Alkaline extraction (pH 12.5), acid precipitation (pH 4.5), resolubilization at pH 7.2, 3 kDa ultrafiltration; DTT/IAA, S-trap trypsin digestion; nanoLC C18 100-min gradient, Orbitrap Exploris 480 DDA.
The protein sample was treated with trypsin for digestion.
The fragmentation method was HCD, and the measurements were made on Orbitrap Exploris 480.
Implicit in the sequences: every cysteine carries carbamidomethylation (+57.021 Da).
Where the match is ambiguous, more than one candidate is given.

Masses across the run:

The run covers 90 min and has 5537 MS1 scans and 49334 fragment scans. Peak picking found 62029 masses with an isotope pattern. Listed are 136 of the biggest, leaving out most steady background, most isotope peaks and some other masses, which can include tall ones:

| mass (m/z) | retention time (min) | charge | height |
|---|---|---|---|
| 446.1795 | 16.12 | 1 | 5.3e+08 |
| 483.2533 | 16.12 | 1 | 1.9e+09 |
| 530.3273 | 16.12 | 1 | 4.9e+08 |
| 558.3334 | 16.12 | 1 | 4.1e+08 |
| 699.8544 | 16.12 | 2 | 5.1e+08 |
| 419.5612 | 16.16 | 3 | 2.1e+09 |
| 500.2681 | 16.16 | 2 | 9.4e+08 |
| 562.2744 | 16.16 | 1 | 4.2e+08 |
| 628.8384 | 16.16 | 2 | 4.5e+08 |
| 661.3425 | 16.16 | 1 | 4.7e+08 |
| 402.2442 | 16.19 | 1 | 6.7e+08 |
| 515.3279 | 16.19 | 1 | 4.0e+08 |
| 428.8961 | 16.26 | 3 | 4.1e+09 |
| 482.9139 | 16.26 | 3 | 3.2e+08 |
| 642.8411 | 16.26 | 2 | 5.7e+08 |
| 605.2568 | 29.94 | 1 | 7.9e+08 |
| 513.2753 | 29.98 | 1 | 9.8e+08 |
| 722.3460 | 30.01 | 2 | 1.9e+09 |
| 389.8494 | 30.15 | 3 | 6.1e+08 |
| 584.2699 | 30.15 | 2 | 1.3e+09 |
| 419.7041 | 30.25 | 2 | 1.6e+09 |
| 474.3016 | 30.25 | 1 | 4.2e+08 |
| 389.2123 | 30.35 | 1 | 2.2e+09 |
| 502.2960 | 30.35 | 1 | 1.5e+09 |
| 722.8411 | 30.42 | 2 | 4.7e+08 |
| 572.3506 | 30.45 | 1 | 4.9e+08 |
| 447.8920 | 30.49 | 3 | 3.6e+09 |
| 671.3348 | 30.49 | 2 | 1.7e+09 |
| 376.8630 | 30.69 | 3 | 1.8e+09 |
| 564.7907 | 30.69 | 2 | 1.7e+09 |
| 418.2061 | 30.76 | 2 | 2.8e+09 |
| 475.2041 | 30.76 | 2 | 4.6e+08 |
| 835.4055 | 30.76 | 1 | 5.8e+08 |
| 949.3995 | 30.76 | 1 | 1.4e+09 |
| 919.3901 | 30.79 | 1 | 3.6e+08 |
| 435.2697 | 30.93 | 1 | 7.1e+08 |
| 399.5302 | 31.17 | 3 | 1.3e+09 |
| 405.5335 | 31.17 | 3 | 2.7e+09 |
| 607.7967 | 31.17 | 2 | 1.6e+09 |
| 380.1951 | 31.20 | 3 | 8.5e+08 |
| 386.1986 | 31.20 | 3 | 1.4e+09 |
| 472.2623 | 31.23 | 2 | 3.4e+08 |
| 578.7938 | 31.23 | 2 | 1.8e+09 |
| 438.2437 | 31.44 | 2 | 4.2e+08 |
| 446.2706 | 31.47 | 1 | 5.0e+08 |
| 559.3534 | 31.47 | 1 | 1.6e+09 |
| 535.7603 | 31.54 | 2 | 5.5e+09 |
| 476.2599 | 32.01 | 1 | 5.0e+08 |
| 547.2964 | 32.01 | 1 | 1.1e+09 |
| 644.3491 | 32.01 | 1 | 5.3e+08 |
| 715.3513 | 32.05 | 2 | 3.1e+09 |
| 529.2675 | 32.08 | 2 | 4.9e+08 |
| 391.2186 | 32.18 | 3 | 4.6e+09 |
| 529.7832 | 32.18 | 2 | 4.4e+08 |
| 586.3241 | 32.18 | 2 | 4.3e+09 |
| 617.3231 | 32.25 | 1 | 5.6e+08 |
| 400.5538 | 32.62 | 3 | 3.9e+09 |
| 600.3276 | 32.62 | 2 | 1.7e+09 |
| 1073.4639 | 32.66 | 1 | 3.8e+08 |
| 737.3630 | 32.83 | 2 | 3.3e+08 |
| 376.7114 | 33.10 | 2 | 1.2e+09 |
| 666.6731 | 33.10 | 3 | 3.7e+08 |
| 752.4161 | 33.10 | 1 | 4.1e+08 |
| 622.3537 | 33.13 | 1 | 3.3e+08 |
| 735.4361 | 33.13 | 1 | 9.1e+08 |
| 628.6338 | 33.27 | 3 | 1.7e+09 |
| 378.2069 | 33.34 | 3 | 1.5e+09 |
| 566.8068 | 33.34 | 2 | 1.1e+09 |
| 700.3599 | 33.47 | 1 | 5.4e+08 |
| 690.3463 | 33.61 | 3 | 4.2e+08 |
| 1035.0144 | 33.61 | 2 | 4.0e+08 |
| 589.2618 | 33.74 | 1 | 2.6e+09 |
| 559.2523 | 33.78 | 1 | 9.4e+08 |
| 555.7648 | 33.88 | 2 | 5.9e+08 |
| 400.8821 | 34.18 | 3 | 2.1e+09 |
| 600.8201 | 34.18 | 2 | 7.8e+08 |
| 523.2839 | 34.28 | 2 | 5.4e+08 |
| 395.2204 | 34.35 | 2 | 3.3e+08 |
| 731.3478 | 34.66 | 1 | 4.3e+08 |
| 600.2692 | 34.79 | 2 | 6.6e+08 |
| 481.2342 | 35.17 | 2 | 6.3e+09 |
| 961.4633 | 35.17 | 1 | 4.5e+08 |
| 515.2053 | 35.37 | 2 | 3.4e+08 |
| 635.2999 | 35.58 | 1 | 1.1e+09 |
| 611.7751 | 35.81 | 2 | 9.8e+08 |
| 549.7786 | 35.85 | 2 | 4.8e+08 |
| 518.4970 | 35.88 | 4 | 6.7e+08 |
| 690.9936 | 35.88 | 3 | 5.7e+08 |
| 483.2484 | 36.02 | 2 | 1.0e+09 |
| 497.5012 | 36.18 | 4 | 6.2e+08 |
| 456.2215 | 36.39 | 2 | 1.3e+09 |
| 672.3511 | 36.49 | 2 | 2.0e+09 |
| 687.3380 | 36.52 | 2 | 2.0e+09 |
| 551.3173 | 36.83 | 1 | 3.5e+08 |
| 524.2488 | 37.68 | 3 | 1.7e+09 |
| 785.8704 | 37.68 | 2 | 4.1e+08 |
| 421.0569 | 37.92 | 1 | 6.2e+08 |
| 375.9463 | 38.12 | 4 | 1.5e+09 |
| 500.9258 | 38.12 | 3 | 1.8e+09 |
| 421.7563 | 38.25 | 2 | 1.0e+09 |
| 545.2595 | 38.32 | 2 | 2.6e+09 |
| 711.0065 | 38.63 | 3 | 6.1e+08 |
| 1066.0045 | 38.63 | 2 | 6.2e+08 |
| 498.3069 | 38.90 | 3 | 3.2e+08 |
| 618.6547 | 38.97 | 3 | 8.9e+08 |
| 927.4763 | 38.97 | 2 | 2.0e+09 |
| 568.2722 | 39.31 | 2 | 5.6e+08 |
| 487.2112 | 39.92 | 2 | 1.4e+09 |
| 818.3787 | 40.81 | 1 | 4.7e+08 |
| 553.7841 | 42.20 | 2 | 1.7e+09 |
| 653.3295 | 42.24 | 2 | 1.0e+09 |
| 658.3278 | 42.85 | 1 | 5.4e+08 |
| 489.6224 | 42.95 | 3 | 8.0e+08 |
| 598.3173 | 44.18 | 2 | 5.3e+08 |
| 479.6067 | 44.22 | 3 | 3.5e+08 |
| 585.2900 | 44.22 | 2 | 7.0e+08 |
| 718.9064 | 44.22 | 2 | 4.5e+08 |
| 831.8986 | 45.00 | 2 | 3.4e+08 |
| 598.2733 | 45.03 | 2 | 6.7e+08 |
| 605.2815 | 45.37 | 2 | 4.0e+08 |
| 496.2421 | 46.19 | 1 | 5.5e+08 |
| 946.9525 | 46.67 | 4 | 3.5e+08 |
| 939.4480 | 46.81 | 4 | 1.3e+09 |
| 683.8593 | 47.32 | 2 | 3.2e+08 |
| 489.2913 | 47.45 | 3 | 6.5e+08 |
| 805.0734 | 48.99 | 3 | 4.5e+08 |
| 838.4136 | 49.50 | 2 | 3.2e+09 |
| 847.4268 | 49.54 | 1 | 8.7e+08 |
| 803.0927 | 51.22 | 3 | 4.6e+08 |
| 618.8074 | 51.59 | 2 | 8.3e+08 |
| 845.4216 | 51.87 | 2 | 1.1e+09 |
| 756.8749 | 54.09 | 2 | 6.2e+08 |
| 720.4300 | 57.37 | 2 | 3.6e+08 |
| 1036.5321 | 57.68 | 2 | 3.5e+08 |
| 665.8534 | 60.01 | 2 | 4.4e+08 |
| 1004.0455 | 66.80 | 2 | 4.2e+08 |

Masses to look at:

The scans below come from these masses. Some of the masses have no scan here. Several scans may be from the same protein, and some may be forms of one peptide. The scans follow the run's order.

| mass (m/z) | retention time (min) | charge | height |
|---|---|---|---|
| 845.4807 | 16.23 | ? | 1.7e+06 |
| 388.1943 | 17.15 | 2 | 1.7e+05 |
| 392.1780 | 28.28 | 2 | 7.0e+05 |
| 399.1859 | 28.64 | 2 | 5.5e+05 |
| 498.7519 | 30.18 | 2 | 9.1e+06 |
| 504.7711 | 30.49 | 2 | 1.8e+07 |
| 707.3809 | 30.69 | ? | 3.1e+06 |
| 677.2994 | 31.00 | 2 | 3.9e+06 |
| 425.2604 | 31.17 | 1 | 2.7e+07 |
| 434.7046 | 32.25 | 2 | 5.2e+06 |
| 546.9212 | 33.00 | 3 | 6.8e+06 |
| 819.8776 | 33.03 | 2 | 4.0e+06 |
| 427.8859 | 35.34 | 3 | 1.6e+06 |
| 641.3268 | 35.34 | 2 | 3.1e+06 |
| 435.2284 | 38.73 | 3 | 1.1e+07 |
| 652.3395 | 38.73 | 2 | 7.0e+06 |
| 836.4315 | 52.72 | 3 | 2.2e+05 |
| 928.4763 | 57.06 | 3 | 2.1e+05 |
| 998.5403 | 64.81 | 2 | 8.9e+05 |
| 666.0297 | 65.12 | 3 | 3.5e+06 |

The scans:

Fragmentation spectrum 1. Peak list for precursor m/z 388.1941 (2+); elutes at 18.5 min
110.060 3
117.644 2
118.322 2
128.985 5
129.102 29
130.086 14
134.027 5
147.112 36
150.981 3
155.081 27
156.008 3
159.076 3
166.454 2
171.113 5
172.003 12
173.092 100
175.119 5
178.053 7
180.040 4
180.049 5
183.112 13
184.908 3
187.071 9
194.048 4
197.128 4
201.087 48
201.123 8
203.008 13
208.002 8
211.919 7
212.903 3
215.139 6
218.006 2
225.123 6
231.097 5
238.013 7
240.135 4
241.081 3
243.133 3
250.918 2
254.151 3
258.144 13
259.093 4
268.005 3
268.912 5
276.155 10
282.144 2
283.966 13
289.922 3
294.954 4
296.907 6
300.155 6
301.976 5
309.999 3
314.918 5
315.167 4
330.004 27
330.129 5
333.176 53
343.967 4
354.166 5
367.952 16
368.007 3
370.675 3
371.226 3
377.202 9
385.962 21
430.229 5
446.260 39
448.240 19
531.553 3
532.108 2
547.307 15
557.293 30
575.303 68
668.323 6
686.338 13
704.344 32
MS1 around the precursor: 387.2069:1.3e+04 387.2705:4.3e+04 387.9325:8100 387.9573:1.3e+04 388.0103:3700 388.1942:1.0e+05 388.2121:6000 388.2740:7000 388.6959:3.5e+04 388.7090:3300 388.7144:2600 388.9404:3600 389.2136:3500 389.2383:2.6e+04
Labelled peaks: 147.112 [y1 +K], 276.155 [y2 +E], 333.176 [y3 +G], 446.260 [y4 +L], 575.303 [y5 +E], 704.344 [y6 +E], 201.087 [b2 +AE], 330.129 [b3 +E], 129.102 [y1-H2O], 130.086 [y1-NH3], 258.144 [y2-H2O], 315.167 [y3-H2O], 557.293 [y5-H2O], 686.338 [y6-H2O], 173.092 [a2], 159.076 [int GE-CO], 171.113 [int LG], 187.071 [int GE], 215.139 [int EL-CO], 225.123 [int EL-H2O], 231.097 [int EE-CO], 241.081 [int EE-H2O], 243.133 [int EL], 259.093 [int EE], 282.144 [int ELG-H2O], 300.155 [int ELG]
Peptide: AEELGEK 0.95
Source protein: Uncharacterized protein (HID58_041265, A0ABQ8BBC9)

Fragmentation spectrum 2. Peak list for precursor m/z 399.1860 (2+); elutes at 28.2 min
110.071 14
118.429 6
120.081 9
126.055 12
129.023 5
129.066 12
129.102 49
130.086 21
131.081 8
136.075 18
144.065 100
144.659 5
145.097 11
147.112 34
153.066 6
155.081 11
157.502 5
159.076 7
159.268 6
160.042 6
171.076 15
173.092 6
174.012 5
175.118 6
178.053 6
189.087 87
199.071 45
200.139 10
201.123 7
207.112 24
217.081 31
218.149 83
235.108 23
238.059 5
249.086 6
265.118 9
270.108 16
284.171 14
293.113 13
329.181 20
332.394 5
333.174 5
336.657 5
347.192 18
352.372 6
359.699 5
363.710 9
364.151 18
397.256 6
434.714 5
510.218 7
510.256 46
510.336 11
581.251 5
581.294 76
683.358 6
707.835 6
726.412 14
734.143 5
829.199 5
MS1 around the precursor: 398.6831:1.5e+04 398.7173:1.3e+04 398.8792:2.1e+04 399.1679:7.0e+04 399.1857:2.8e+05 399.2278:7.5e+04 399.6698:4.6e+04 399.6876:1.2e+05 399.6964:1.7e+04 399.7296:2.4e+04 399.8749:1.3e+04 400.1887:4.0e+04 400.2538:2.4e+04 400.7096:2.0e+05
Labelled peaks: 147.112 [y1 +K], 218.149 [y2 +A], 347.192 [y3 +E], 510.256 [y4 +Y], 581.294 [y5 +A], 217.081 [b2 +DT], 129.102 [y1-H2O], 130.086 [y1-NH3], 200.139 [y2-H2O], 201.123 [y2-NH3], 329.181 [y3-H2O], 199.071 [b2-H2O], 270.108 [b3-H2O], 189.087 [a2], 145.097 [int TA-CO], 155.081 [int TA-H2O], 173.092 [int TA], 207.112 [int AY-CO], 235.108 [int AY], 265.118 [int YE-CO], 293.113 [int YE], 364.151 [int AYE], 136.075 [Imm-Y]
Peptide: DTAYEAK 0.90
Source protein: Uncharacterized protein (HID58_041265, A0ABQ8BBC9)

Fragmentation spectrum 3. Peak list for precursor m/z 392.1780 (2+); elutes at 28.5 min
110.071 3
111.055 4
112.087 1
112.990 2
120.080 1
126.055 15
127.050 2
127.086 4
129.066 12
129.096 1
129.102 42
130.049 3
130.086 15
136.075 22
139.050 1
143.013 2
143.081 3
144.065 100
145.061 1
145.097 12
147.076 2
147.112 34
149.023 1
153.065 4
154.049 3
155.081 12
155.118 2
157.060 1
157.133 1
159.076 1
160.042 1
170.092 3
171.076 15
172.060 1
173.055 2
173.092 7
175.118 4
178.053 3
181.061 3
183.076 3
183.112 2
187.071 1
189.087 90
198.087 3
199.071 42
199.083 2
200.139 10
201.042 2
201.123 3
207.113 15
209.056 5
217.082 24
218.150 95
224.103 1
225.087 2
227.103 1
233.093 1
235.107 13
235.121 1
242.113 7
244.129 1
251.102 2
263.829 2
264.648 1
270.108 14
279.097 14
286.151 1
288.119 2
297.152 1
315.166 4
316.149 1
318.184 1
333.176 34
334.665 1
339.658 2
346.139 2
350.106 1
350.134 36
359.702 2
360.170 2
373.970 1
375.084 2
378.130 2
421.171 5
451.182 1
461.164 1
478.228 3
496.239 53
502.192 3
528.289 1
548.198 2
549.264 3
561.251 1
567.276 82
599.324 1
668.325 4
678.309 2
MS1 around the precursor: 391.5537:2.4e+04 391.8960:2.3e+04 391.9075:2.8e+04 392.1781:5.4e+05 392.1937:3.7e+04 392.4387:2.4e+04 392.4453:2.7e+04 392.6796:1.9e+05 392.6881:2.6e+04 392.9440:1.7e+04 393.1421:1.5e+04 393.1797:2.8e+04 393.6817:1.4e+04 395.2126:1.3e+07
Labelled peaks: 147.112 [y1 +K], 218.150 [y2 +A], 333.176 [y3 +D], 496.239 [y4 +Y], 567.276 [y5 +A], 668.325 [y6 +T], 334.665 [y6^2], 217.082 [b2 +DT], 288.119 [b3 +A], 451.182 [b4 +Y], 129.102 [y1-H2O], 130.086 [y1-NH3], 200.139 [y2-H2O], 201.123 [y2-NH3], 315.166 [y3-H2O], 316.149 [y3-NH3], 478.228 [y4-H2O], 549.264 [y5-H2O], 199.071 [b2-H2O], 270.108 [b3-H2O], 548.198 [b5-H2O], 189.087 [a2], 145.097 [int TA-CO], 155.081 [int TA-H2O], 159.076 [int DA-CO], 173.092 [int TA], 187.071 [int DA], 207.113 [int AY-CO], 235.107 [int AY], 251.102 [int YD-CO], 279.097 [int YD], 350.134 [int AYD], 421.171 [int AYDA], 136.075 [Imm-Y]
Peptide: DTAYDAK 0.98
Source protein: Uncharacterized protein (HID58_041265, A0ABQ8BBC9)

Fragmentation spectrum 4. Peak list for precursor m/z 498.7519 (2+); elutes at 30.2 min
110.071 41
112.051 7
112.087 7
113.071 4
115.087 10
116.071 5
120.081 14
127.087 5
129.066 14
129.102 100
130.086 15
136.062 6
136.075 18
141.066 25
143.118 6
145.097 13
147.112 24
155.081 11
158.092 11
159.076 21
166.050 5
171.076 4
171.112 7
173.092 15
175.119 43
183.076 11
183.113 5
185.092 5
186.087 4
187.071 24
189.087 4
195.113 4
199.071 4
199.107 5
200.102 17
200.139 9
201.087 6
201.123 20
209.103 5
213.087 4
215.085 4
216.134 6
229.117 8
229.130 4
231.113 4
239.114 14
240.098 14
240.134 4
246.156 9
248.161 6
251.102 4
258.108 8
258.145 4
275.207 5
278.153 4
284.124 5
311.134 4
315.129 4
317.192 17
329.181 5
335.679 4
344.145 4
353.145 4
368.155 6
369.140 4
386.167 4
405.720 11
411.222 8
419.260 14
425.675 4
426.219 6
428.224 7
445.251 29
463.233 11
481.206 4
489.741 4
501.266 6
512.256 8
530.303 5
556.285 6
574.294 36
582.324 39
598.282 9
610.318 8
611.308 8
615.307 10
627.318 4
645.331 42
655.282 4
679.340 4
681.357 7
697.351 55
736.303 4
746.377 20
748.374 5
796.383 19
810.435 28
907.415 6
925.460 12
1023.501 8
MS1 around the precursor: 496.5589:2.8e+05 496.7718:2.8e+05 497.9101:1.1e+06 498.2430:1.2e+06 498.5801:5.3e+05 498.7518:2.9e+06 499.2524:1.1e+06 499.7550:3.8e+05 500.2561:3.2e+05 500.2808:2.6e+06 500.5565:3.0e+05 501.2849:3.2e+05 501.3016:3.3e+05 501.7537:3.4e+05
Labelled peaks: 147.112 [y1 +K], 275.207 [y2 +K], 419.260 [y4 +GS], 582.324 [y5 +Y], 697.351 [y6 +D], 810.435 [y7 +L], 405.720 [y7^2], 925.460 [y8 +D], 463.233 [y8^2], 187.071 [b2 +AD], 129.102 [y1-H2O], 130.086 [y1-NH3], 679.340 [y6-H2O], 159.076 [a2], 344.145 [int DLD], 136.075 [Imm-Y]
Peptide: ADLDYGSKK 0.99
Source protein: Uncharacterized protein (HID58_041265, A0ABQ8BBC9)
Another precursor seems to contribute: AQDAAQYTK, charge 2, m/z 498.24; its peaks: 200.102 [b2], 248.161 [y2], 315.129 [b3], 386.167 [b4], 411.222 [y3], 610.318 [y5], 681.357 [y6], 796.383 [y7]

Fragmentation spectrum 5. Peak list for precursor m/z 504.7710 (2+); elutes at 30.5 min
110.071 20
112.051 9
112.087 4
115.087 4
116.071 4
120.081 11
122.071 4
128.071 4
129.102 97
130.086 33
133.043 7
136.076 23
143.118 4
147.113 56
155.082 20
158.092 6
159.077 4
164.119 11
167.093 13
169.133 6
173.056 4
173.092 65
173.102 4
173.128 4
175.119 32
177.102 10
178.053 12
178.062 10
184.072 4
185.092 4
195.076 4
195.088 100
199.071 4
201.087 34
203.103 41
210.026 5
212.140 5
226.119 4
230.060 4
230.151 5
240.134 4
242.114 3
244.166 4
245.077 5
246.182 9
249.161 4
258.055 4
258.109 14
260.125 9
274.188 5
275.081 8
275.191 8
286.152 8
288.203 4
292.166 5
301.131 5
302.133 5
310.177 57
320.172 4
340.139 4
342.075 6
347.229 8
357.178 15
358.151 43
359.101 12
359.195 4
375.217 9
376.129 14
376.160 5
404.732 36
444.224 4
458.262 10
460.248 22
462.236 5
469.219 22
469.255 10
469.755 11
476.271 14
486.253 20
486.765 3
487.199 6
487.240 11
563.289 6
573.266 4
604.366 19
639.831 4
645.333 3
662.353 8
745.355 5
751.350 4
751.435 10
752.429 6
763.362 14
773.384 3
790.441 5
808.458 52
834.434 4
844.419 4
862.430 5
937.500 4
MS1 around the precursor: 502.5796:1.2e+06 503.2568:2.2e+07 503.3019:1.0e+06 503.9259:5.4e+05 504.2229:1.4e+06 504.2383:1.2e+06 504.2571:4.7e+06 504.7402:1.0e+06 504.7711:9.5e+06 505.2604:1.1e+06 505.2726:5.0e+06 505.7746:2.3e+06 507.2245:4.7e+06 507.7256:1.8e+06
Labelled peaks: 147.113 [y1 +K], 246.182 [y2 +V], 347.229 [y3 +T], 476.271 [y4 +E], 604.366 [y5 +K], 751.435 [y6 +F], 808.458 [y7 +G], 404.732 [y7^2], 937.500 [y8 +E], 469.255 [y8^2], 201.087 [b2 +AE], 258.109 [b3 +G], 763.362 [b7], 862.430 [b8 +V], 129.102 [y1-H2O], 130.086 [y1-NH3], 458.262 [y4-H2O], 790.441 [y7-H2O], 460.248 [y8-H2O^2], 745.355 [b7-H2O], 844.419 [b8-H2O], 173.092 [a2], 834.434 [a8], 359.195 [int KET], 462.236 [int EGFK], 120.081 [Imm-F], 469.755 [y8^2 M+1]
Peptide: AEGFKETVK 0.99
Source protein: Uncharacterized protein (HID58_041265, A0ABQ8BBC9)

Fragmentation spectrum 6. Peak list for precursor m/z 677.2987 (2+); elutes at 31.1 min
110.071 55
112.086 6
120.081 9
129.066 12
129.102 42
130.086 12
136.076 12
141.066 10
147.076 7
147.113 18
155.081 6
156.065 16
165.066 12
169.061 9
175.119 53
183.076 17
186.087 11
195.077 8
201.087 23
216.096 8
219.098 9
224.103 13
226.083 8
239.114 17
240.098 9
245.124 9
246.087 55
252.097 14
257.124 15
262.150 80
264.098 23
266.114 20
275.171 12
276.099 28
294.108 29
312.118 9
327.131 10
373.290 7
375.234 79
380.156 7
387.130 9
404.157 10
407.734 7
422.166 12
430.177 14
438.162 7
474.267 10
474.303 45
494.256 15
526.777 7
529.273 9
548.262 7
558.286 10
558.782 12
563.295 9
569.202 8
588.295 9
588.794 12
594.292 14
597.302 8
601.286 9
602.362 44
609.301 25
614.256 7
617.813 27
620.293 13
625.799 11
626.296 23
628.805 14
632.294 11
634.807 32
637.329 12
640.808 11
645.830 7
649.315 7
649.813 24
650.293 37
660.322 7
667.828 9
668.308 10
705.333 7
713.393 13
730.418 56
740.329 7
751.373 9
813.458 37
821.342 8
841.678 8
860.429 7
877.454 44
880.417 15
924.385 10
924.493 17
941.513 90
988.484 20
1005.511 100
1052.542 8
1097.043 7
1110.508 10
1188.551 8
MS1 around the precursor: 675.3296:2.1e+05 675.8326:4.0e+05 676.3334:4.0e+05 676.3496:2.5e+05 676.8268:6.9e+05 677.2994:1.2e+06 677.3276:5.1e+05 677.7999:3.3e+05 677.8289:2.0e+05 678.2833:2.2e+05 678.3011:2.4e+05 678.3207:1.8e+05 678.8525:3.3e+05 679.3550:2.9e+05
Labelled peaks: 147.113 [y1 +K], 275.171 [y3 +GA], 474.267 [y5 +AQ], 637.329 [y6 +Y], 751.373 [y7 +N], 880.417 [y8 +E], 1110.508 [y10 +TE], 129.102 [y1-H2O], 130.086 [y1-NH3], 226.083 [b2-H2O], 327.131 [b3-H2O], 216.096 [a2], 136.076 [Imm-Y]
Peptide: ENTEENYAQGAK 0.90
Source protein: a variant or close relative of Uncharacterized protein (HID58_041265, A0ABQ8BBC9)

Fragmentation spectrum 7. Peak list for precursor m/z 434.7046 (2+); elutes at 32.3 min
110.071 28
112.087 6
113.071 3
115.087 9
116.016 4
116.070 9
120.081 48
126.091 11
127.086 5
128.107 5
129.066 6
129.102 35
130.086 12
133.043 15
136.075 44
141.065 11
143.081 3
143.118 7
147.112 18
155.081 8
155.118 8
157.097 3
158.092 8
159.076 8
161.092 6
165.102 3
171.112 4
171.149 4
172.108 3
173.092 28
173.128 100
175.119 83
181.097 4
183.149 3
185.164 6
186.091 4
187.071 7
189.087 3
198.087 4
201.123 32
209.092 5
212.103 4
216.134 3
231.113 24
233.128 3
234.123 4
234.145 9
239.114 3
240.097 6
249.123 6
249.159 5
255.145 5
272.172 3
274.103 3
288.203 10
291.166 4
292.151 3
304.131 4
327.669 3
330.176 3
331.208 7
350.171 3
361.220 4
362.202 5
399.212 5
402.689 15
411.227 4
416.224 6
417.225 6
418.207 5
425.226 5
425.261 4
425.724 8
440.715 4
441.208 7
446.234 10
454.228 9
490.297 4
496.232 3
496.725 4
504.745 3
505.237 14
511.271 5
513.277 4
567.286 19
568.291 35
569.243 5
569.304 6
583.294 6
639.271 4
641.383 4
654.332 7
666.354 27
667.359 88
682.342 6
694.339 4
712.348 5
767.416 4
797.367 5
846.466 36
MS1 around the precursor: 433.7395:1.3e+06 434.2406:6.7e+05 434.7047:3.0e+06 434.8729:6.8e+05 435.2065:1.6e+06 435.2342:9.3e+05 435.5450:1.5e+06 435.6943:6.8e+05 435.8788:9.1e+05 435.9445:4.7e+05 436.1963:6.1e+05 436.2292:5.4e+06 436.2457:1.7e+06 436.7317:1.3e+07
Compared with scan 4, this peptide measures about 128.09 Da lighter. The peaks in common include that scan's b2 and y1. Moved by the same mass: that scan's y4 to 291.166 (y3 here), y5 to 454.228 (y4 here), y7 to 682.342 (y6 here), y8 to 797.367 (y7 here).
Labelled peaks: 147.112 [y1 +K], 234.145 [y2 +S], 291.166 [y3 +G], 454.228 [y4 +Y], 682.342 [y6 +LD], 797.367 [y7 +D], 187.071 [b2 +AD], 129.102 [y1-H2O], 130.086 [y1-NH3], 216.134 [y2-H2O], 159.076 [a2], 136.075 [Imm-Y]
Peptide: ADLDYGSK 0.90
Source protein: Uncharacterized protein (HID58_041265, A0ABQ8BBC9)

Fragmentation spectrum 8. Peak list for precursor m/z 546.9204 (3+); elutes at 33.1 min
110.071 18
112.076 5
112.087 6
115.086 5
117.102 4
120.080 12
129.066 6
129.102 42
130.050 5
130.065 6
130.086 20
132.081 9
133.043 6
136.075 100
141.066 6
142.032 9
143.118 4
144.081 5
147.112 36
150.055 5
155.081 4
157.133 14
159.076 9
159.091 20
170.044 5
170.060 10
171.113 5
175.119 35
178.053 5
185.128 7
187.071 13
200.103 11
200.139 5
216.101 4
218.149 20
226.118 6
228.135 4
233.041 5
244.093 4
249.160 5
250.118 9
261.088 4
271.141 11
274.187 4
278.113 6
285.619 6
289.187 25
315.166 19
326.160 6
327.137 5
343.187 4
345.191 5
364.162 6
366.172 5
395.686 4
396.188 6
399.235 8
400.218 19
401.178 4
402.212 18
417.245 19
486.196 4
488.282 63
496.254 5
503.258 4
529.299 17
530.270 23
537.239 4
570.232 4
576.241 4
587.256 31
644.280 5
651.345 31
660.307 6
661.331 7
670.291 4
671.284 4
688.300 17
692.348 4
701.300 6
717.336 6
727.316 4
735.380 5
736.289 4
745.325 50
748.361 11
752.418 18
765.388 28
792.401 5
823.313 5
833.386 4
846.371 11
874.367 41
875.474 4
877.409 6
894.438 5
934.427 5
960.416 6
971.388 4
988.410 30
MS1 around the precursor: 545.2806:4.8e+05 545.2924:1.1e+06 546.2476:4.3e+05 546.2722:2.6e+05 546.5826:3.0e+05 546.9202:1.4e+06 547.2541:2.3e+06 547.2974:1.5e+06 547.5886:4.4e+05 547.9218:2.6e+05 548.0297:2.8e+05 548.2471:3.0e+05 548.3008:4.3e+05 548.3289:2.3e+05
Labelled peaks: 147.112 [y1 +K], 218.149 [y2 +A], 289.187 [y3 +A], 417.245 [y4 +Q], 488.282 [y5 +A], 651.345 [y6 +Y], 765.388 [y7 +N], 894.438 [y8 +E], 343.187 [b2 +WR], 587.256 [b4 +ED], 688.300 [b5 +T], 745.325 [b6 +G], 874.367 [b7 +E], 988.410 [b8 +N], 576.241 [b9^2 +Y], 129.102 [y1-H2O], 130.086 [y1-NH3], 200.139 [y2-H2O], 399.235 [y4-H2O], 400.218 [y4-NH3], 748.361 [y7-NH3], 877.409 [y8-NH3], 934.427 [y9-NH3], 326.160 [b2-NH3], 570.232 [b4-NH3], 285.619 [b4-NH3^2], 670.291 [b5-H2O], 727.316 [b6-H2O], 364.162 [b6-H2O^2], 971.388 [b8-NH3], 486.196 [b8-NH3^2], 660.307 [a5], 846.371 [a7], 960.416 [a8], 141.066 [int TG-H2O], 159.076 [int TG], 187.071 [int GE], 200.103 [int AQ], 244.093 [int EN], 250.118 [int NY-CO], 271.141 [int AQA], 278.113 [int NY], 401.178 [int RED], 112.087 [Imm-R-NH3], 136.075 [Imm-Y], 159.091 [Imm-W]
Peptide: WREDTGENYAQAAK 0.99
Source protein: Uncharacterized protein (HID58_041265, A0ABQ8BBC9)

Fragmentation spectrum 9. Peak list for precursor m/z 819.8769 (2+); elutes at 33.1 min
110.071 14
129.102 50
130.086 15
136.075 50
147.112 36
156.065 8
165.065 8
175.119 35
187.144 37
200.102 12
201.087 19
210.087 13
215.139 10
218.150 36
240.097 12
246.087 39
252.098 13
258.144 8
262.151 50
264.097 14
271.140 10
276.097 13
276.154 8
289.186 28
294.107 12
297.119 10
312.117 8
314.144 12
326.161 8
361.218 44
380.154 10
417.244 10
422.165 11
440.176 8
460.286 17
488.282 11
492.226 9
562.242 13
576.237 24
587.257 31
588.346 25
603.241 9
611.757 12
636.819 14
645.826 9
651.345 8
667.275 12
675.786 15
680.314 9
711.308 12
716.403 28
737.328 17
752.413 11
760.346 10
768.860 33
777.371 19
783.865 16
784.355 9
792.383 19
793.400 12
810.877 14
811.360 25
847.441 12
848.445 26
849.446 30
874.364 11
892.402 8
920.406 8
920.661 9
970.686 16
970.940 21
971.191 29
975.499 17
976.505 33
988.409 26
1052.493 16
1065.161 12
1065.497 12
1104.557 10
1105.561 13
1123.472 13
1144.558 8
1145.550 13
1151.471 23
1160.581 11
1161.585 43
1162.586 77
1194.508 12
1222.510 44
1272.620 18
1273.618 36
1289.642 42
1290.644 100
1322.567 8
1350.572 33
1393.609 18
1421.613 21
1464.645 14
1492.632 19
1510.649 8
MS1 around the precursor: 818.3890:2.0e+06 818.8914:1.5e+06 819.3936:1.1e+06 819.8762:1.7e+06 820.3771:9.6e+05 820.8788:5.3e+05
Same neutral mass as scan 8, in a different charge state and at about the same time. Shared peaks include scan 8's b8, b9^2, y1, y2, y3, y4, y5 and y6.
Labelled peaks: 147.112 [y1 +K], 218.150 [y2 +A], 289.186 [y3 +A], 417.244 [y4 +Q], 488.282 [y5 +A], 651.345 [y6 +Y], 1052.493 [y10], 587.257 [b4], 874.364 [b7 +TGE], 988.409 [b8 +N], 1151.471 [b9 +Y], 576.237 [b9^2], 1222.510 [b10 +A], 611.757 [b10^2], 1350.572 [b11 +Q], 675.786 [b11^2], 1421.613 [b12 +A], 711.308 [b12^2], 1492.632 [b13 +A], 129.102 [y1-H2O], 130.086 [y1-NH3], 326.161 [b2-NH3], 603.241 [b10-NH3^2], 667.275 [b11-NH3^2], 1123.472 [a9], 1194.508 [a10], 1322.567 [a11], 1393.609 [a12], 1464.645 [a13], 810.877 [precursor-H2O^2], 811.360 [precursor-NH3^2], 271.140 [int AQA], 136.075 [Imm-Y]
Peptide: WREDTGENYAQAAK 0.99
Source protein: Uncharacterized protein (HID58_041265, A0ABQ8BBC9)

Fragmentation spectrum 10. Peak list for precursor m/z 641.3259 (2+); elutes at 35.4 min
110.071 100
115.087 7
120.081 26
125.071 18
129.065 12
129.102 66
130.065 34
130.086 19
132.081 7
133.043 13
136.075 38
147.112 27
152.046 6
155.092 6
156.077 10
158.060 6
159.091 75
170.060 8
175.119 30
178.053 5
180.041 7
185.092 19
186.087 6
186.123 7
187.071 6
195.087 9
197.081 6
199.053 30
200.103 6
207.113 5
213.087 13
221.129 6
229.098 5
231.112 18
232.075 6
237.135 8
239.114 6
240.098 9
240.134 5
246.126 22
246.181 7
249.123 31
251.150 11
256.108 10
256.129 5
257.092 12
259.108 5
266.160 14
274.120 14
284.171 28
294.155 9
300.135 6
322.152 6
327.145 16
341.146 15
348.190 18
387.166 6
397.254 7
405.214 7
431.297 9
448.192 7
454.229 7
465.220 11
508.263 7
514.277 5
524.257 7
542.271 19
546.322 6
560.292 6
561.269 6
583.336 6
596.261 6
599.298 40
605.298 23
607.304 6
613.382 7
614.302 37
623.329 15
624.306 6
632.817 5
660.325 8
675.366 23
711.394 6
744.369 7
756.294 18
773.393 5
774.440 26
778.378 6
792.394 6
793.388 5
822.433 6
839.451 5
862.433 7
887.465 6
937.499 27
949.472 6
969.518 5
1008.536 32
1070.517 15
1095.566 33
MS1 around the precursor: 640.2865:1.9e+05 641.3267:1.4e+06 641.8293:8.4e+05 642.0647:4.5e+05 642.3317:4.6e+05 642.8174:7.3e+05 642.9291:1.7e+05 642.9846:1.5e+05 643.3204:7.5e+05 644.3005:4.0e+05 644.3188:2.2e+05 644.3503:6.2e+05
Labelled peaks: 147.112 [y1 +K], 246.181 [y2 +V], 431.297 [y4 +GK], 546.322 [y5 +D], 675.366 [y6 +E], 774.440 [y7 +V], 937.499 [y8 +Y], 1008.536 [y9 +A], 1095.566 [y10 +S], 274.120 [b2 +WS], 129.102 [y1-H2O], 130.086 [y1-NH3], 256.108 [b2-H2O], 327.145 [b3-H2O], 246.126 [a2], 632.817 [precursor-NH3^2], 136.075 [Imm-Y], 159.091 [Imm-W]
Peptide: WSAYVEDGKVK 0.99
Source protein: Glutaredoxin-dependent peroxiredoxin (HID58_020058, A0ABQ8DFK7)

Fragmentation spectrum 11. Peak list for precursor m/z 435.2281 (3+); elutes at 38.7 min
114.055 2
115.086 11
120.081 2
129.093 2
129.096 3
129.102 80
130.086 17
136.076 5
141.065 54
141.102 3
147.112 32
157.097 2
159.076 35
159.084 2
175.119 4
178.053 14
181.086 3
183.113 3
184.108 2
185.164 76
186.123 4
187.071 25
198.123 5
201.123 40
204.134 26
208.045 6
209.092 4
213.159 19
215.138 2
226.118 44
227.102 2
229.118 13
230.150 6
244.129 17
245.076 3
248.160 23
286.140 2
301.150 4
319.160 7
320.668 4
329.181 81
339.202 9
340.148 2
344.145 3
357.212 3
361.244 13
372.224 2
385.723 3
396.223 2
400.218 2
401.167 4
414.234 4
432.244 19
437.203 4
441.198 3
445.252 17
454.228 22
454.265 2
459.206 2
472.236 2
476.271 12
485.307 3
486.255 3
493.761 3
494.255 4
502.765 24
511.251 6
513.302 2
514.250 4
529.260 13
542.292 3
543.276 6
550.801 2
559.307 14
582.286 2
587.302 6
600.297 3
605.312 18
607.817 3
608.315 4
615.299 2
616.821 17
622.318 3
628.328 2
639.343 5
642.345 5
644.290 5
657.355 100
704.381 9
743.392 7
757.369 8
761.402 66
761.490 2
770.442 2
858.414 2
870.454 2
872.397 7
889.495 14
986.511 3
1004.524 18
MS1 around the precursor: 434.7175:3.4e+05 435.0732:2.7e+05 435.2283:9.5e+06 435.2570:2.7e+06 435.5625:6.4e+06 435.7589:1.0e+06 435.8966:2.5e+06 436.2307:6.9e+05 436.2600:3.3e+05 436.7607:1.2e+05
Labelled peaks: 147.112 [y1 +K], 248.160 [y2 +T], 361.244 [y3 +L], 476.271 [y4 +D], 605.312 [y5 +E], 704.381 [y6 +V], 761.402 [y7 +G], 889.495 [y8 +K], 445.252 [y8^2], 1004.524 [y9 +D], 502.765 [y9^2], 559.307 [y10^2 +I], 616.821 [y11^2 +D], 187.071 [b2 +AD], 543.276 [b5 +IDK], 600.297 [b6 +G], 129.102 [y1-H2O], 130.086 [y1-NH3], 230.150 [y2-H2O], 587.302 [y5-H2O], 743.392 [y7-H2O], 986.511 [y9-H2O], 493.761 [y9-H2O^2], 494.255 [y9-NH3^2], 607.817 [y11-H2O^2], 582.286 [b6-H2O], 159.076 [a2], 286.140 [int GVE], 301.150 [int DKG], 344.145 [int DID], 357.212 [int IDK], 400.218 [int DKGV], 401.167 [int GVED], 414.234 [int IDKG], 459.206 [int EDLT], 472.236 [int DIDK], 608.315 [y11-H2O^2 M+1]
Peptide: ADIDKGVEDLTK 0.99
Source protein: Uncharacterized protein (HID58_041265, A0ABQ8BBC9)

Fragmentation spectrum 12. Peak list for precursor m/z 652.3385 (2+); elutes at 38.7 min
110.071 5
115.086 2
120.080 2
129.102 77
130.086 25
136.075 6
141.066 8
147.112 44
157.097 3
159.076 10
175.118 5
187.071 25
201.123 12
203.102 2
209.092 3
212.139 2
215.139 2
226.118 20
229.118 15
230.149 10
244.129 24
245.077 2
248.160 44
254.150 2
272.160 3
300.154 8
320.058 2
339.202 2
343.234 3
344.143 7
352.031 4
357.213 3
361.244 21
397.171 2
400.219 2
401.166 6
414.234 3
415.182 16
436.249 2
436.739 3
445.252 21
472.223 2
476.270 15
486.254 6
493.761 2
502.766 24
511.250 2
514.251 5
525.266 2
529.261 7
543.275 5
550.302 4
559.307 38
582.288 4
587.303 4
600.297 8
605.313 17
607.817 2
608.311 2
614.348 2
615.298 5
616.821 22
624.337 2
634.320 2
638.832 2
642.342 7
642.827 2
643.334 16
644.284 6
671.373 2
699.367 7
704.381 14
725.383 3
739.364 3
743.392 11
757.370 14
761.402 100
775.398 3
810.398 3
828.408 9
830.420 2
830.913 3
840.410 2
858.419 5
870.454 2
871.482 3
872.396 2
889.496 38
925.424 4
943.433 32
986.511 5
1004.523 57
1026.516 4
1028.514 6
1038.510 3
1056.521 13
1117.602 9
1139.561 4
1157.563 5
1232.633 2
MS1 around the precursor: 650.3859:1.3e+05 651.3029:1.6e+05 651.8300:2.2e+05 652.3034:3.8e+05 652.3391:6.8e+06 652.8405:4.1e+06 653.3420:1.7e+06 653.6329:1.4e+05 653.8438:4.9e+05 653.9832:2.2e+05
The same neutral mass as scan 11, at another charge and at about the same time. The peaks in common include that scan's y6, y7, y8, y8^2, y9, y9^2, y10^2 and y11^2.
Labelled peaks: 147.112 [y1 +K], 248.160 [y2 +T], 361.244 [y3 +L], 476.270 [y4 +D], 605.313 [y5 +E], 704.381 [y6 +V], 761.402 [y7 +G], 889.496 [y8 +K], 445.252 [y8^2], 1004.523 [y9 +D], 502.766 [y9^2], 1117.602 [y10 +I], 559.307 [y10^2], 1232.633 [y11 +D], 616.821 [y11^2], 187.071 [b2 +AD], 300.154 [b3 +I], 415.182 [b4 +D], 543.275 [b5 +K], 600.297 [b6 +G], 699.367 [b7 +V], 828.408 [b8 +E], 943.433 [b9 +D], 472.223 [b9^2], 1056.521 [b10 +L], 1157.563 [b11 +T], 129.102 [y1-H2O], 130.086 [y1-NH3], 230.149 [y2-H2O], 343.234 [y3-H2O], 587.303 [y5-H2O], 743.392 [y7-H2O], 871.482 [y8-H2O], 436.249 [y8-H2O^2], 436.739 [y8-NH3^2], 986.511 [y9-H2O], 493.761 [y9-H2O^2], 550.302 [y10-H2O^2], 607.817 [y11-H2O^2], 608.311 [y11-NH3^2], 397.171 [b4-H2O], 525.266 [b5-H2O], 582.288 [b6-H2O], 810.398 [b8-H2O], 925.424 [b9-H2O], 1038.510 [b10-H2O], 1139.561 [b11-H2O], 159.076 [a2], 272.160 [a3], 671.373 [a7], 643.334 [precursor-H2O^2], 157.097 [int GV], 201.123 [int DI-CO], 215.139 [int LT], 229.118 [int DI], 244.129 [int DK], 245.077 [int ED], 344.143 [int DID], 357.213 [int IDK], 400.219 [int DKGV], 401.166 [int GVED], 414.234 [int IDKG]
Peptide: ADIDKGVEDLTK 0.99
Source protein: Uncharacterized protein (HID58_041265, A0ABQ8BBC9)

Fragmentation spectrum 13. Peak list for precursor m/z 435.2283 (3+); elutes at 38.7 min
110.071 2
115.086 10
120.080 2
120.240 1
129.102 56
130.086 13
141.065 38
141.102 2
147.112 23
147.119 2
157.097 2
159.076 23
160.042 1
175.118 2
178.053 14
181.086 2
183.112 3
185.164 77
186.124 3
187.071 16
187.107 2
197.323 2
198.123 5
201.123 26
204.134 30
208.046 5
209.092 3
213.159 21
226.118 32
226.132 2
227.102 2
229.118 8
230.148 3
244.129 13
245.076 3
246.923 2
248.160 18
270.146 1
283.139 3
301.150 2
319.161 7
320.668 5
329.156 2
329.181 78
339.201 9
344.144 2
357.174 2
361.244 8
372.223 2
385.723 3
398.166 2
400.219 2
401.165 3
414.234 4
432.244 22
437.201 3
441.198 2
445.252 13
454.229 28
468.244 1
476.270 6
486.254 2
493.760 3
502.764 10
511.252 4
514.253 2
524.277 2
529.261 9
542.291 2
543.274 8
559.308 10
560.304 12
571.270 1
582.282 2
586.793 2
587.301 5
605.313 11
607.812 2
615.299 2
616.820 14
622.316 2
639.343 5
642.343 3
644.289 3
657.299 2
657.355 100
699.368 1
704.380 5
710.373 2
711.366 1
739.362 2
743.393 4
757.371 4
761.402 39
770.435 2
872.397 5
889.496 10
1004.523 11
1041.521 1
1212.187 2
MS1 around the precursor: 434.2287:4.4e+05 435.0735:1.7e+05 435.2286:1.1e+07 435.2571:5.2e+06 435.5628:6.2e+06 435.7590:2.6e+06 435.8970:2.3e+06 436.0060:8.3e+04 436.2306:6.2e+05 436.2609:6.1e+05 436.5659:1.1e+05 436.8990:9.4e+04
The same precursor as scan 11 and at about the same time. Shared peaks include that scan's y6, y7, y8, y8^2, y9, y9^2, y10^2 and y11^2.
Labelled peaks: 147.112 [y1 +K], 248.160 [y2 +T], 361.244 [y3 +L], 476.270 [y4 +D], 605.313 [y5 +E], 704.380 [y6 +V], 761.402 [y7 +G], 889.496 [y8 +K], 445.252 [y8^2], 1004.523 [y9 +D], 502.764 [y9^2], 559.308 [y10^2 +I], 616.820 [y11^2 +D], 187.071 [b2 +AD], 543.274 [b5 +IDK], 699.368 [b7 +GV], 129.102 [y1-H2O], 130.086 [y1-NH3], 230.148 [y2-H2O], 587.301 [y5-H2O], 743.393 [y7-H2O], 493.760 [y9-H2O^2], 607.812 [y11-H2O^2], 582.282 [b6-H2O], 159.076 [a2], 301.150 [int DKG], 344.144 [int DID], 400.219 [int DKGV], 401.165 [int GVED], 414.234 [int IDKG]
Peptide: ADIDKGVEDLTK 0.99
Source protein: Uncharacterized protein (HID58_041265, A0ABQ8BBC9)

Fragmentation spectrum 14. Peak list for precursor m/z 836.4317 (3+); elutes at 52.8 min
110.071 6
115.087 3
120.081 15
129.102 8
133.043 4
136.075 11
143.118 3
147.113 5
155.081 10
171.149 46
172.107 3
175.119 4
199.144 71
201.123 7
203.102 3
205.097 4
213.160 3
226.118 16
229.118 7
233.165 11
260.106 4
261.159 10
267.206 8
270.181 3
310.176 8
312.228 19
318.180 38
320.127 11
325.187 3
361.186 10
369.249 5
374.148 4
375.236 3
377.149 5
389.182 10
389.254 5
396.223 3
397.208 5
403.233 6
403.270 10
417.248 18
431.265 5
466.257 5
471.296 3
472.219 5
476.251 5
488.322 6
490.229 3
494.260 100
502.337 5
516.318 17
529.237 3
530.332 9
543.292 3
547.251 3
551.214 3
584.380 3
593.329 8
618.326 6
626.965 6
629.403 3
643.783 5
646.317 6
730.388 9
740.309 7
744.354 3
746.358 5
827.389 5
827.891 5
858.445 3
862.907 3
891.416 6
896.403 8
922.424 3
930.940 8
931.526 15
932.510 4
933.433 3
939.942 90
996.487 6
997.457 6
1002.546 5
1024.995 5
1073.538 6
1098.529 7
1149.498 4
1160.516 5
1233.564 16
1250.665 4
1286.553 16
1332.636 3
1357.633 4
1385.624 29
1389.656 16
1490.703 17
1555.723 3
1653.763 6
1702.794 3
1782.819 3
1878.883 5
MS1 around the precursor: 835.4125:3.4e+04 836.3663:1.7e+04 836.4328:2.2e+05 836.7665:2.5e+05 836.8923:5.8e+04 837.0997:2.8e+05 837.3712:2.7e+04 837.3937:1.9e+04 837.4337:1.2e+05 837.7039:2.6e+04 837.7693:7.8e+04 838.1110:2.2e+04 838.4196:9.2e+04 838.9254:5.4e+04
Labelled peaks: 147.113 [y1 +K], 310.176 [y2 +Y], 397.208 [y3 +S], 494.260 [y4 +P], 593.329 [y5 +V], 730.388 [y6 +H], 858.445 [y7 +Q], 1073.538 [y9 +SQ], 1233.564 [y10 +C], 1332.636 [y11 +V], 1389.656 [y12 +G], 1490.703 [y13 +T], 1653.763 [y14 +Y], 827.389 [y14^2], 862.907 [y15^2 +A], 891.416 [y16^2 +G], 1878.883 [y17 +P], 939.942 [y17^2], 996.487 [y18^2 +L], 1024.995 [y19^2 +G], 1098.529 [y20^2 +F], 199.144 [b2 +VV], 312.228 [b3 +I], 516.318 [b5 +FG], 629.403 [b6 +L], 129.102 [y1-H2O], 476.251 [y4-H2O], 930.940 [y17-H2O^2], 171.149 [a2], 488.322 [a5], 155.081 [int PG], 205.097 [int FG], 213.160 [int VI], 226.118 [int PGA], 233.165 [int IF-CO], 260.106 [int VC], 261.159 [int IF], 318.180 [int IFG], 325.187 [int GLPG], 389.182 [int PGAY], 417.248 [int VIFG], 431.265 [int IFGL], 490.229 [int PGAYT], 547.251 [int PGAYTG], 110.071 [Imm-H], 120.081 [Imm-F], 133.043 [Imm-C(cam)], 136.075 [Imm-Y], 827.891 [y14^2 M+1]
Peptide: VVIFGLPGAYTGVCSQQHVPSYK 0.99
Source protein: Glutaredoxin-dependent peroxiredoxin (HID58_020058, A0ABQ8DFK7)

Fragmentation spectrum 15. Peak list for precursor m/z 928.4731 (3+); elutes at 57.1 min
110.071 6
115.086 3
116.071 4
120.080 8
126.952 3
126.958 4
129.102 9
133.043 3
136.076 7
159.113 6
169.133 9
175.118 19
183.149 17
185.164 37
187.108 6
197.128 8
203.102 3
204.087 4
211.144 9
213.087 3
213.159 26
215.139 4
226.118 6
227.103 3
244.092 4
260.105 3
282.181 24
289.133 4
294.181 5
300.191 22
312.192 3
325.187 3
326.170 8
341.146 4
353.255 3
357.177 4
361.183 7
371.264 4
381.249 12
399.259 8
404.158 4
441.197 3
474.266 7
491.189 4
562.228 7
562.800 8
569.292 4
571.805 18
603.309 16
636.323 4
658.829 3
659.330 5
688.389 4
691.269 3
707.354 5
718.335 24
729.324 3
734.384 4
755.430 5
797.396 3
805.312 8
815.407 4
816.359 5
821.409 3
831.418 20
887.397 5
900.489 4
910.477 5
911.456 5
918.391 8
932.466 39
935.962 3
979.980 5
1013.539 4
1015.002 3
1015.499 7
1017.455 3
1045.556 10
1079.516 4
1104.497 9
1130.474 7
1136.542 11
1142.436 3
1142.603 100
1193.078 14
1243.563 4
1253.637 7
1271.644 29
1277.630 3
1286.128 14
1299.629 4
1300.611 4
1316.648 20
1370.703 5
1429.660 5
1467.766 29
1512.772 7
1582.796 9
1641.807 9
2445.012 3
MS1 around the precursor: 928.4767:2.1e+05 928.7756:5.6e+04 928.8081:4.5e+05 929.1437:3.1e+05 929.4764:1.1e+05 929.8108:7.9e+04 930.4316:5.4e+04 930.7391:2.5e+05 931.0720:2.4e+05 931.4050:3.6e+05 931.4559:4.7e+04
Labelled peaks: 175.118 [y1 +R], 361.183 [y3 +AD], 474.266 [y4 +I], 603.309 [y5 +E], 718.335 [y6 +D], 831.418 [y7 +L], 932.466 [y8 +T], 1045.556 [y9 +L], 1142.603 [y10 +P], 571.805 [y10^2], 1271.644 [y11 +E], 636.323 [y11^2], 1370.703 [y12 +V], 1467.766 [y13 +P], 734.384 [y13^2], 1582.796 [y14 +D], 935.962 [y16^2 +CK], 1015.002 [y18^2 +AS], 1079.516 [y19^2 +E], 1136.542 [y20^2 +N], 1193.078 [y21^2 +L], 1286.128 [y23^2 +SV], 213.159 [b2 +VL], 300.191 [b3 +S], 399.259 [b4 +V], 755.430 [b7 +LNE], 1316.648 [b12], 658.829 [b12^2], 707.354 [b13^2 +P], 1512.772 [b14 +V], 1641.807 [b15 +E], 821.409 [b15^2], 562.800 [y10-H2O^2], 1253.637 [y11-H2O], 282.181 [b3-H2O], 381.249 [b4-H2O], 1299.629 [b12-NH3], 185.164 [a2], 371.264 [a4], 159.113 [int SV-CO], 169.133 [int PV-CO], 183.149 [int PL-CO], 187.108 [int SV], 197.128 [int PV], 211.144 [int PL], 213.087 [int DP], 215.139 [int LT], 227.103 [int EP], 244.092 [int NE], 289.133 [int CK], 294.181 [int PLT-H2O], 312.192 [int PLT], 326.170 [int PVE], 357.177 [int LNE], 404.158 [int CKD], 441.197 [int DPVE], 491.189 [int SCKD], 133.043 [Imm-C(cam)], 659.330 [b12^2 M+1], 1015.499 [y18^2 M+1]
Peptide: VLSVLNEASCKDPVEPLTLDEIADR 0.99
Source protein: Glucose-6-phosphate isomerase (BnaA01g13990D, A0A078H954)

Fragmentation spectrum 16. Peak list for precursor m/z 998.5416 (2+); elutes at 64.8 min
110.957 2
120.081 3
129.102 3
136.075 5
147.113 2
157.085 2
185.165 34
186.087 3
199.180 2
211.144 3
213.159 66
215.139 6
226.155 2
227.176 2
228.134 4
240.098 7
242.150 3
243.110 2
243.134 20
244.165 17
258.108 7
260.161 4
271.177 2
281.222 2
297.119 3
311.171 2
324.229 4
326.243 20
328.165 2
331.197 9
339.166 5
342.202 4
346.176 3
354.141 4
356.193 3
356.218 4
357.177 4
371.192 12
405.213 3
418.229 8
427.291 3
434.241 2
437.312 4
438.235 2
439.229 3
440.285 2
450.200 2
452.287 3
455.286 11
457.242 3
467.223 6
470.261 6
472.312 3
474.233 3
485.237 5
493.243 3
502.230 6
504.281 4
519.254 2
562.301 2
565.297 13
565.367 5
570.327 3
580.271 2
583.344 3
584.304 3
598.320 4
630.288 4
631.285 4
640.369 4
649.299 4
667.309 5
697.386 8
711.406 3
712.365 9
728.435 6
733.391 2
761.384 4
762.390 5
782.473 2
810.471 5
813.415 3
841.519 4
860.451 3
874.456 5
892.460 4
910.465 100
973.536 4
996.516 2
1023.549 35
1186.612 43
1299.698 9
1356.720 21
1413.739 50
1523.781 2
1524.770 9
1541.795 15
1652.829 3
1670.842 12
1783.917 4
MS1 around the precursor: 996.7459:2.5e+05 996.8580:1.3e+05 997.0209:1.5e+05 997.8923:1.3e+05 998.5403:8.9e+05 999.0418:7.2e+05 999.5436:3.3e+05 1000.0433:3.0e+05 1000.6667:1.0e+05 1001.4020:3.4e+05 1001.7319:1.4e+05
Labelled peaks: 147.113 [y1 +K], 244.165 [y2 +P], 331.197 [y3 +S], 418.229 [y4 +S], 565.297 [y5 +F], 712.365 [y6 +F], 813.415 [y7 +T], 910.465 [y8 +P], 1023.549 [y9 +L], 1186.612 [y10 +Y], 1299.698 [y11 +L], 1356.720 [y12 +G], 1413.739 [y13 +G], 1541.795 [y14 +Q], 1670.842 [y15 +E], 1783.917 [y16 +I], 892.460 [y16^2], 213.159 [b2 +VI], 326.243 [b3 +I], 455.286 [b4 +E], 583.344 [b5 +Q], 640.369 [b6 +G], 697.386 [b7 +G], 810.471 [b8 +L], 973.536 [b9 +Y], 129.102 [y1-H2O], 226.155 [y2-H2O], 1523.781 [y14-H2O], 1524.770 [y14-NH3], 762.390 [y14-H2O^2], 1652.829 [y15-H2O], 185.165 [a2], 427.291 [a4], 782.473 [a8], 186.087 [int QG], 199.180 [int II-CO], 211.144 [int LP], 215.139 [int IE-CO], 227.176 [int II], 228.134 [int GGL], 240.098 [int EQ-H2O], 243.110 [int QGG], 243.134 [int IE], 258.108 [int EQ], 328.165 [int PTF-H2O], 346.176 [int PTF], 356.193 [int QGGL], 356.218 [int IIE], 371.192 [int IEQ], 493.243 [int PTFF], 667.309 [int PTFFSS], 120.081 [Imm-F], 136.075 [Imm-Y]
Peptide: VIIEQGGLYLPTFFSSPK 0.50; else LVIEQGGLYLPTFFSSPK 0.40

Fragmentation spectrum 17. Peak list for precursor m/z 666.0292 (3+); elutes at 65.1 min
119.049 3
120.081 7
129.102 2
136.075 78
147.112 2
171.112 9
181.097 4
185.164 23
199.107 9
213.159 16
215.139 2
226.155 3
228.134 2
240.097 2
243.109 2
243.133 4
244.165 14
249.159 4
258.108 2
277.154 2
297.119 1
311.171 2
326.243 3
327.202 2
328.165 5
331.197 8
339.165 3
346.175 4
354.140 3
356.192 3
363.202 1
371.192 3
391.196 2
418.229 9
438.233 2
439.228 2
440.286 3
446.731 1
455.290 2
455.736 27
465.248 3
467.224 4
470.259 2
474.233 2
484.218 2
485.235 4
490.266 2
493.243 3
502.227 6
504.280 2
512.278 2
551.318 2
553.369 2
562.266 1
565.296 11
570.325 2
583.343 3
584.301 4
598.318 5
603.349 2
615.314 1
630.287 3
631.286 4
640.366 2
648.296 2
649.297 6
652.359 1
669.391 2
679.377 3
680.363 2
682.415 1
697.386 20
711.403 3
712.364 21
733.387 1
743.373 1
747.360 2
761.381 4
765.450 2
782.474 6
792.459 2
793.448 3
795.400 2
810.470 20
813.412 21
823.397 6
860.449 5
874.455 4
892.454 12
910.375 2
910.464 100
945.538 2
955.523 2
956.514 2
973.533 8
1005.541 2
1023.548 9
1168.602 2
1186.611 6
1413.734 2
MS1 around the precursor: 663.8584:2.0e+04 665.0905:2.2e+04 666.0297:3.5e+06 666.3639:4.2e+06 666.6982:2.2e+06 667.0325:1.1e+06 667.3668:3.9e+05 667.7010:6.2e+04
Labelled peaks: 147.112 [y1 +K], 244.165 [y2 +P], 331.197 [y3 +S], 418.229 [y4 +S], 565.296 [y5 +F], 712.364 [y6 +F], 813.412 [y7 +T], 910.464 [y8 +P], 455.736 [y8^2], 1023.548 [y9 +L], 512.278 [y9^2], 1186.611 [y10 +Y], 1413.734 [y13 +GGL], 213.159 [b2 +LV], 326.243 [b3 +I], 455.290 [b4 +E], 583.343 [b5 +Q], 640.366 [b6 +G], 697.386 [b7 +G], 810.470 [b8 +L], 973.533 [b9 +Y], 129.102 [y1-H2O], 226.155 [y2-H2O], 795.400 [y7-H2O], 446.731 [y8-H2O^2], 1005.541 [y9-H2O], 1168.602 [y10-H2O], 679.377 [b7-H2O], 680.363 [b7-NH3], 792.459 [b8-H2O], 793.448 [b8-NH3], 955.523 [b9-H2O], 956.514 [b9-NH3], 185.164 [a2], 669.391 [a7], 782.474 [a8], 945.538 [a9], 171.112 [int GL], 181.097 [int PT-H2O], 199.107 [int PT], 215.139 [int IE-CO], 228.134 [int GGL], 240.097 [int EQ-H2O], 243.109 [int QGG], 243.133 [int IE], 249.159 [int LY-CO], 258.108 [int EQ], 277.154 [int LY], 328.165 [int PTF-H2O], 346.175 [int PTF], 356.192 [int QGGL], 371.192 [int IEQ], 391.196 [int GGLY], 470.259 [int VIEQ], 493.243 [int PTFF], 120.081 [Imm-F], 136.075 [Imm-Y]
Peptide: LVIEQGGLYLPTFFSSPK 0.50; else VIIEQGGLYLPTFFSSPK 0.35

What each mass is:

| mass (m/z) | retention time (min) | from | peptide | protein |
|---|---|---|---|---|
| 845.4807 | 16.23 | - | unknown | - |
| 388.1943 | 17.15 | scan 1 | AEELGEK | Uncharacterized protein (A0ABQ8BBC9) |
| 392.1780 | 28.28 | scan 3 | DTAYDAK | Uncharacterized protein (A0ABQ8BBC9) |
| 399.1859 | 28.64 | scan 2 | DTAYEAK | Uncharacterized protein (A0ABQ8BBC9) |
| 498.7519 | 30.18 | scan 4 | ADLDYGSKK | Uncharacterized protein (A0ABQ8BBC9) |
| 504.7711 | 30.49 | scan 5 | AEGFKETVK | Uncharacterized protein (A0ABQ8BBC9) |
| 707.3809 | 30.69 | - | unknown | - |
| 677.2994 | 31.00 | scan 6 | ENTEENYAQGAK | a variant or close relative of Uncharacterized protein (A0ABQ8BBC9) |
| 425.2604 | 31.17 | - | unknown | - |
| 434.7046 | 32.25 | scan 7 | ADLDYGSK | Uncharacterized protein (A0ABQ8BBC9) |
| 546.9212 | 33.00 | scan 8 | WREDTGENYAQAAK | Uncharacterized protein (A0ABQ8BBC9) |
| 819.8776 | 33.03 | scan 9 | WREDTGENYAQAAK | Uncharacterized protein (A0ABQ8BBC9) |
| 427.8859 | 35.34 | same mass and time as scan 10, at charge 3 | WSAYVEDGKVK | Glutaredoxin-dependent peroxiredoxin (A0ABQ8DFK7) |
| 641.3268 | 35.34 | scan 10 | WSAYVEDGKVK | Glutaredoxin-dependent peroxiredoxin (A0ABQ8DFK7) |
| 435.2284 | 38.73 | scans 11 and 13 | ADIDKGVEDLTK | Uncharacterized protein (A0ABQ8BBC9) |
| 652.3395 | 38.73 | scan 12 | ADIDKGVEDLTK | Uncharacterized protein (A0ABQ8BBC9) |
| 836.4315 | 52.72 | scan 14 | VVIFGLPGAYTGVCSQQHVPSYK | Glutaredoxin-dependent peroxiredoxin (A0ABQ8DFK7) |
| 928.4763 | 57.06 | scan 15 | VLSVLNEASCKDPVEPLTLDEIADR | Glucose-6-phosphate isomerase (A0A078H954) |
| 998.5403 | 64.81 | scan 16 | VIIEQGGLYLPTFFSSPK (only a guess) | - |
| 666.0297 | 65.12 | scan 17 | LVIEQGGLYLPTFFSSPK (uncertain) | - |

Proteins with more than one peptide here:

- Scans 1, 2, 3, 4, 5, 6, 7, 8, 9, 11, 12 and 13: 9 peptides of Uncharacterized protein (HID58_041265, A0ABQ8BBC9) or of its close relatives.
- Scans 10 and 14: 2 peptides of Glutaredoxin-dependent peroxiredoxin (HID58_020058, A0ABQ8DFK7). These scans cover residues 92-114 and 184-194 of its 217 residues.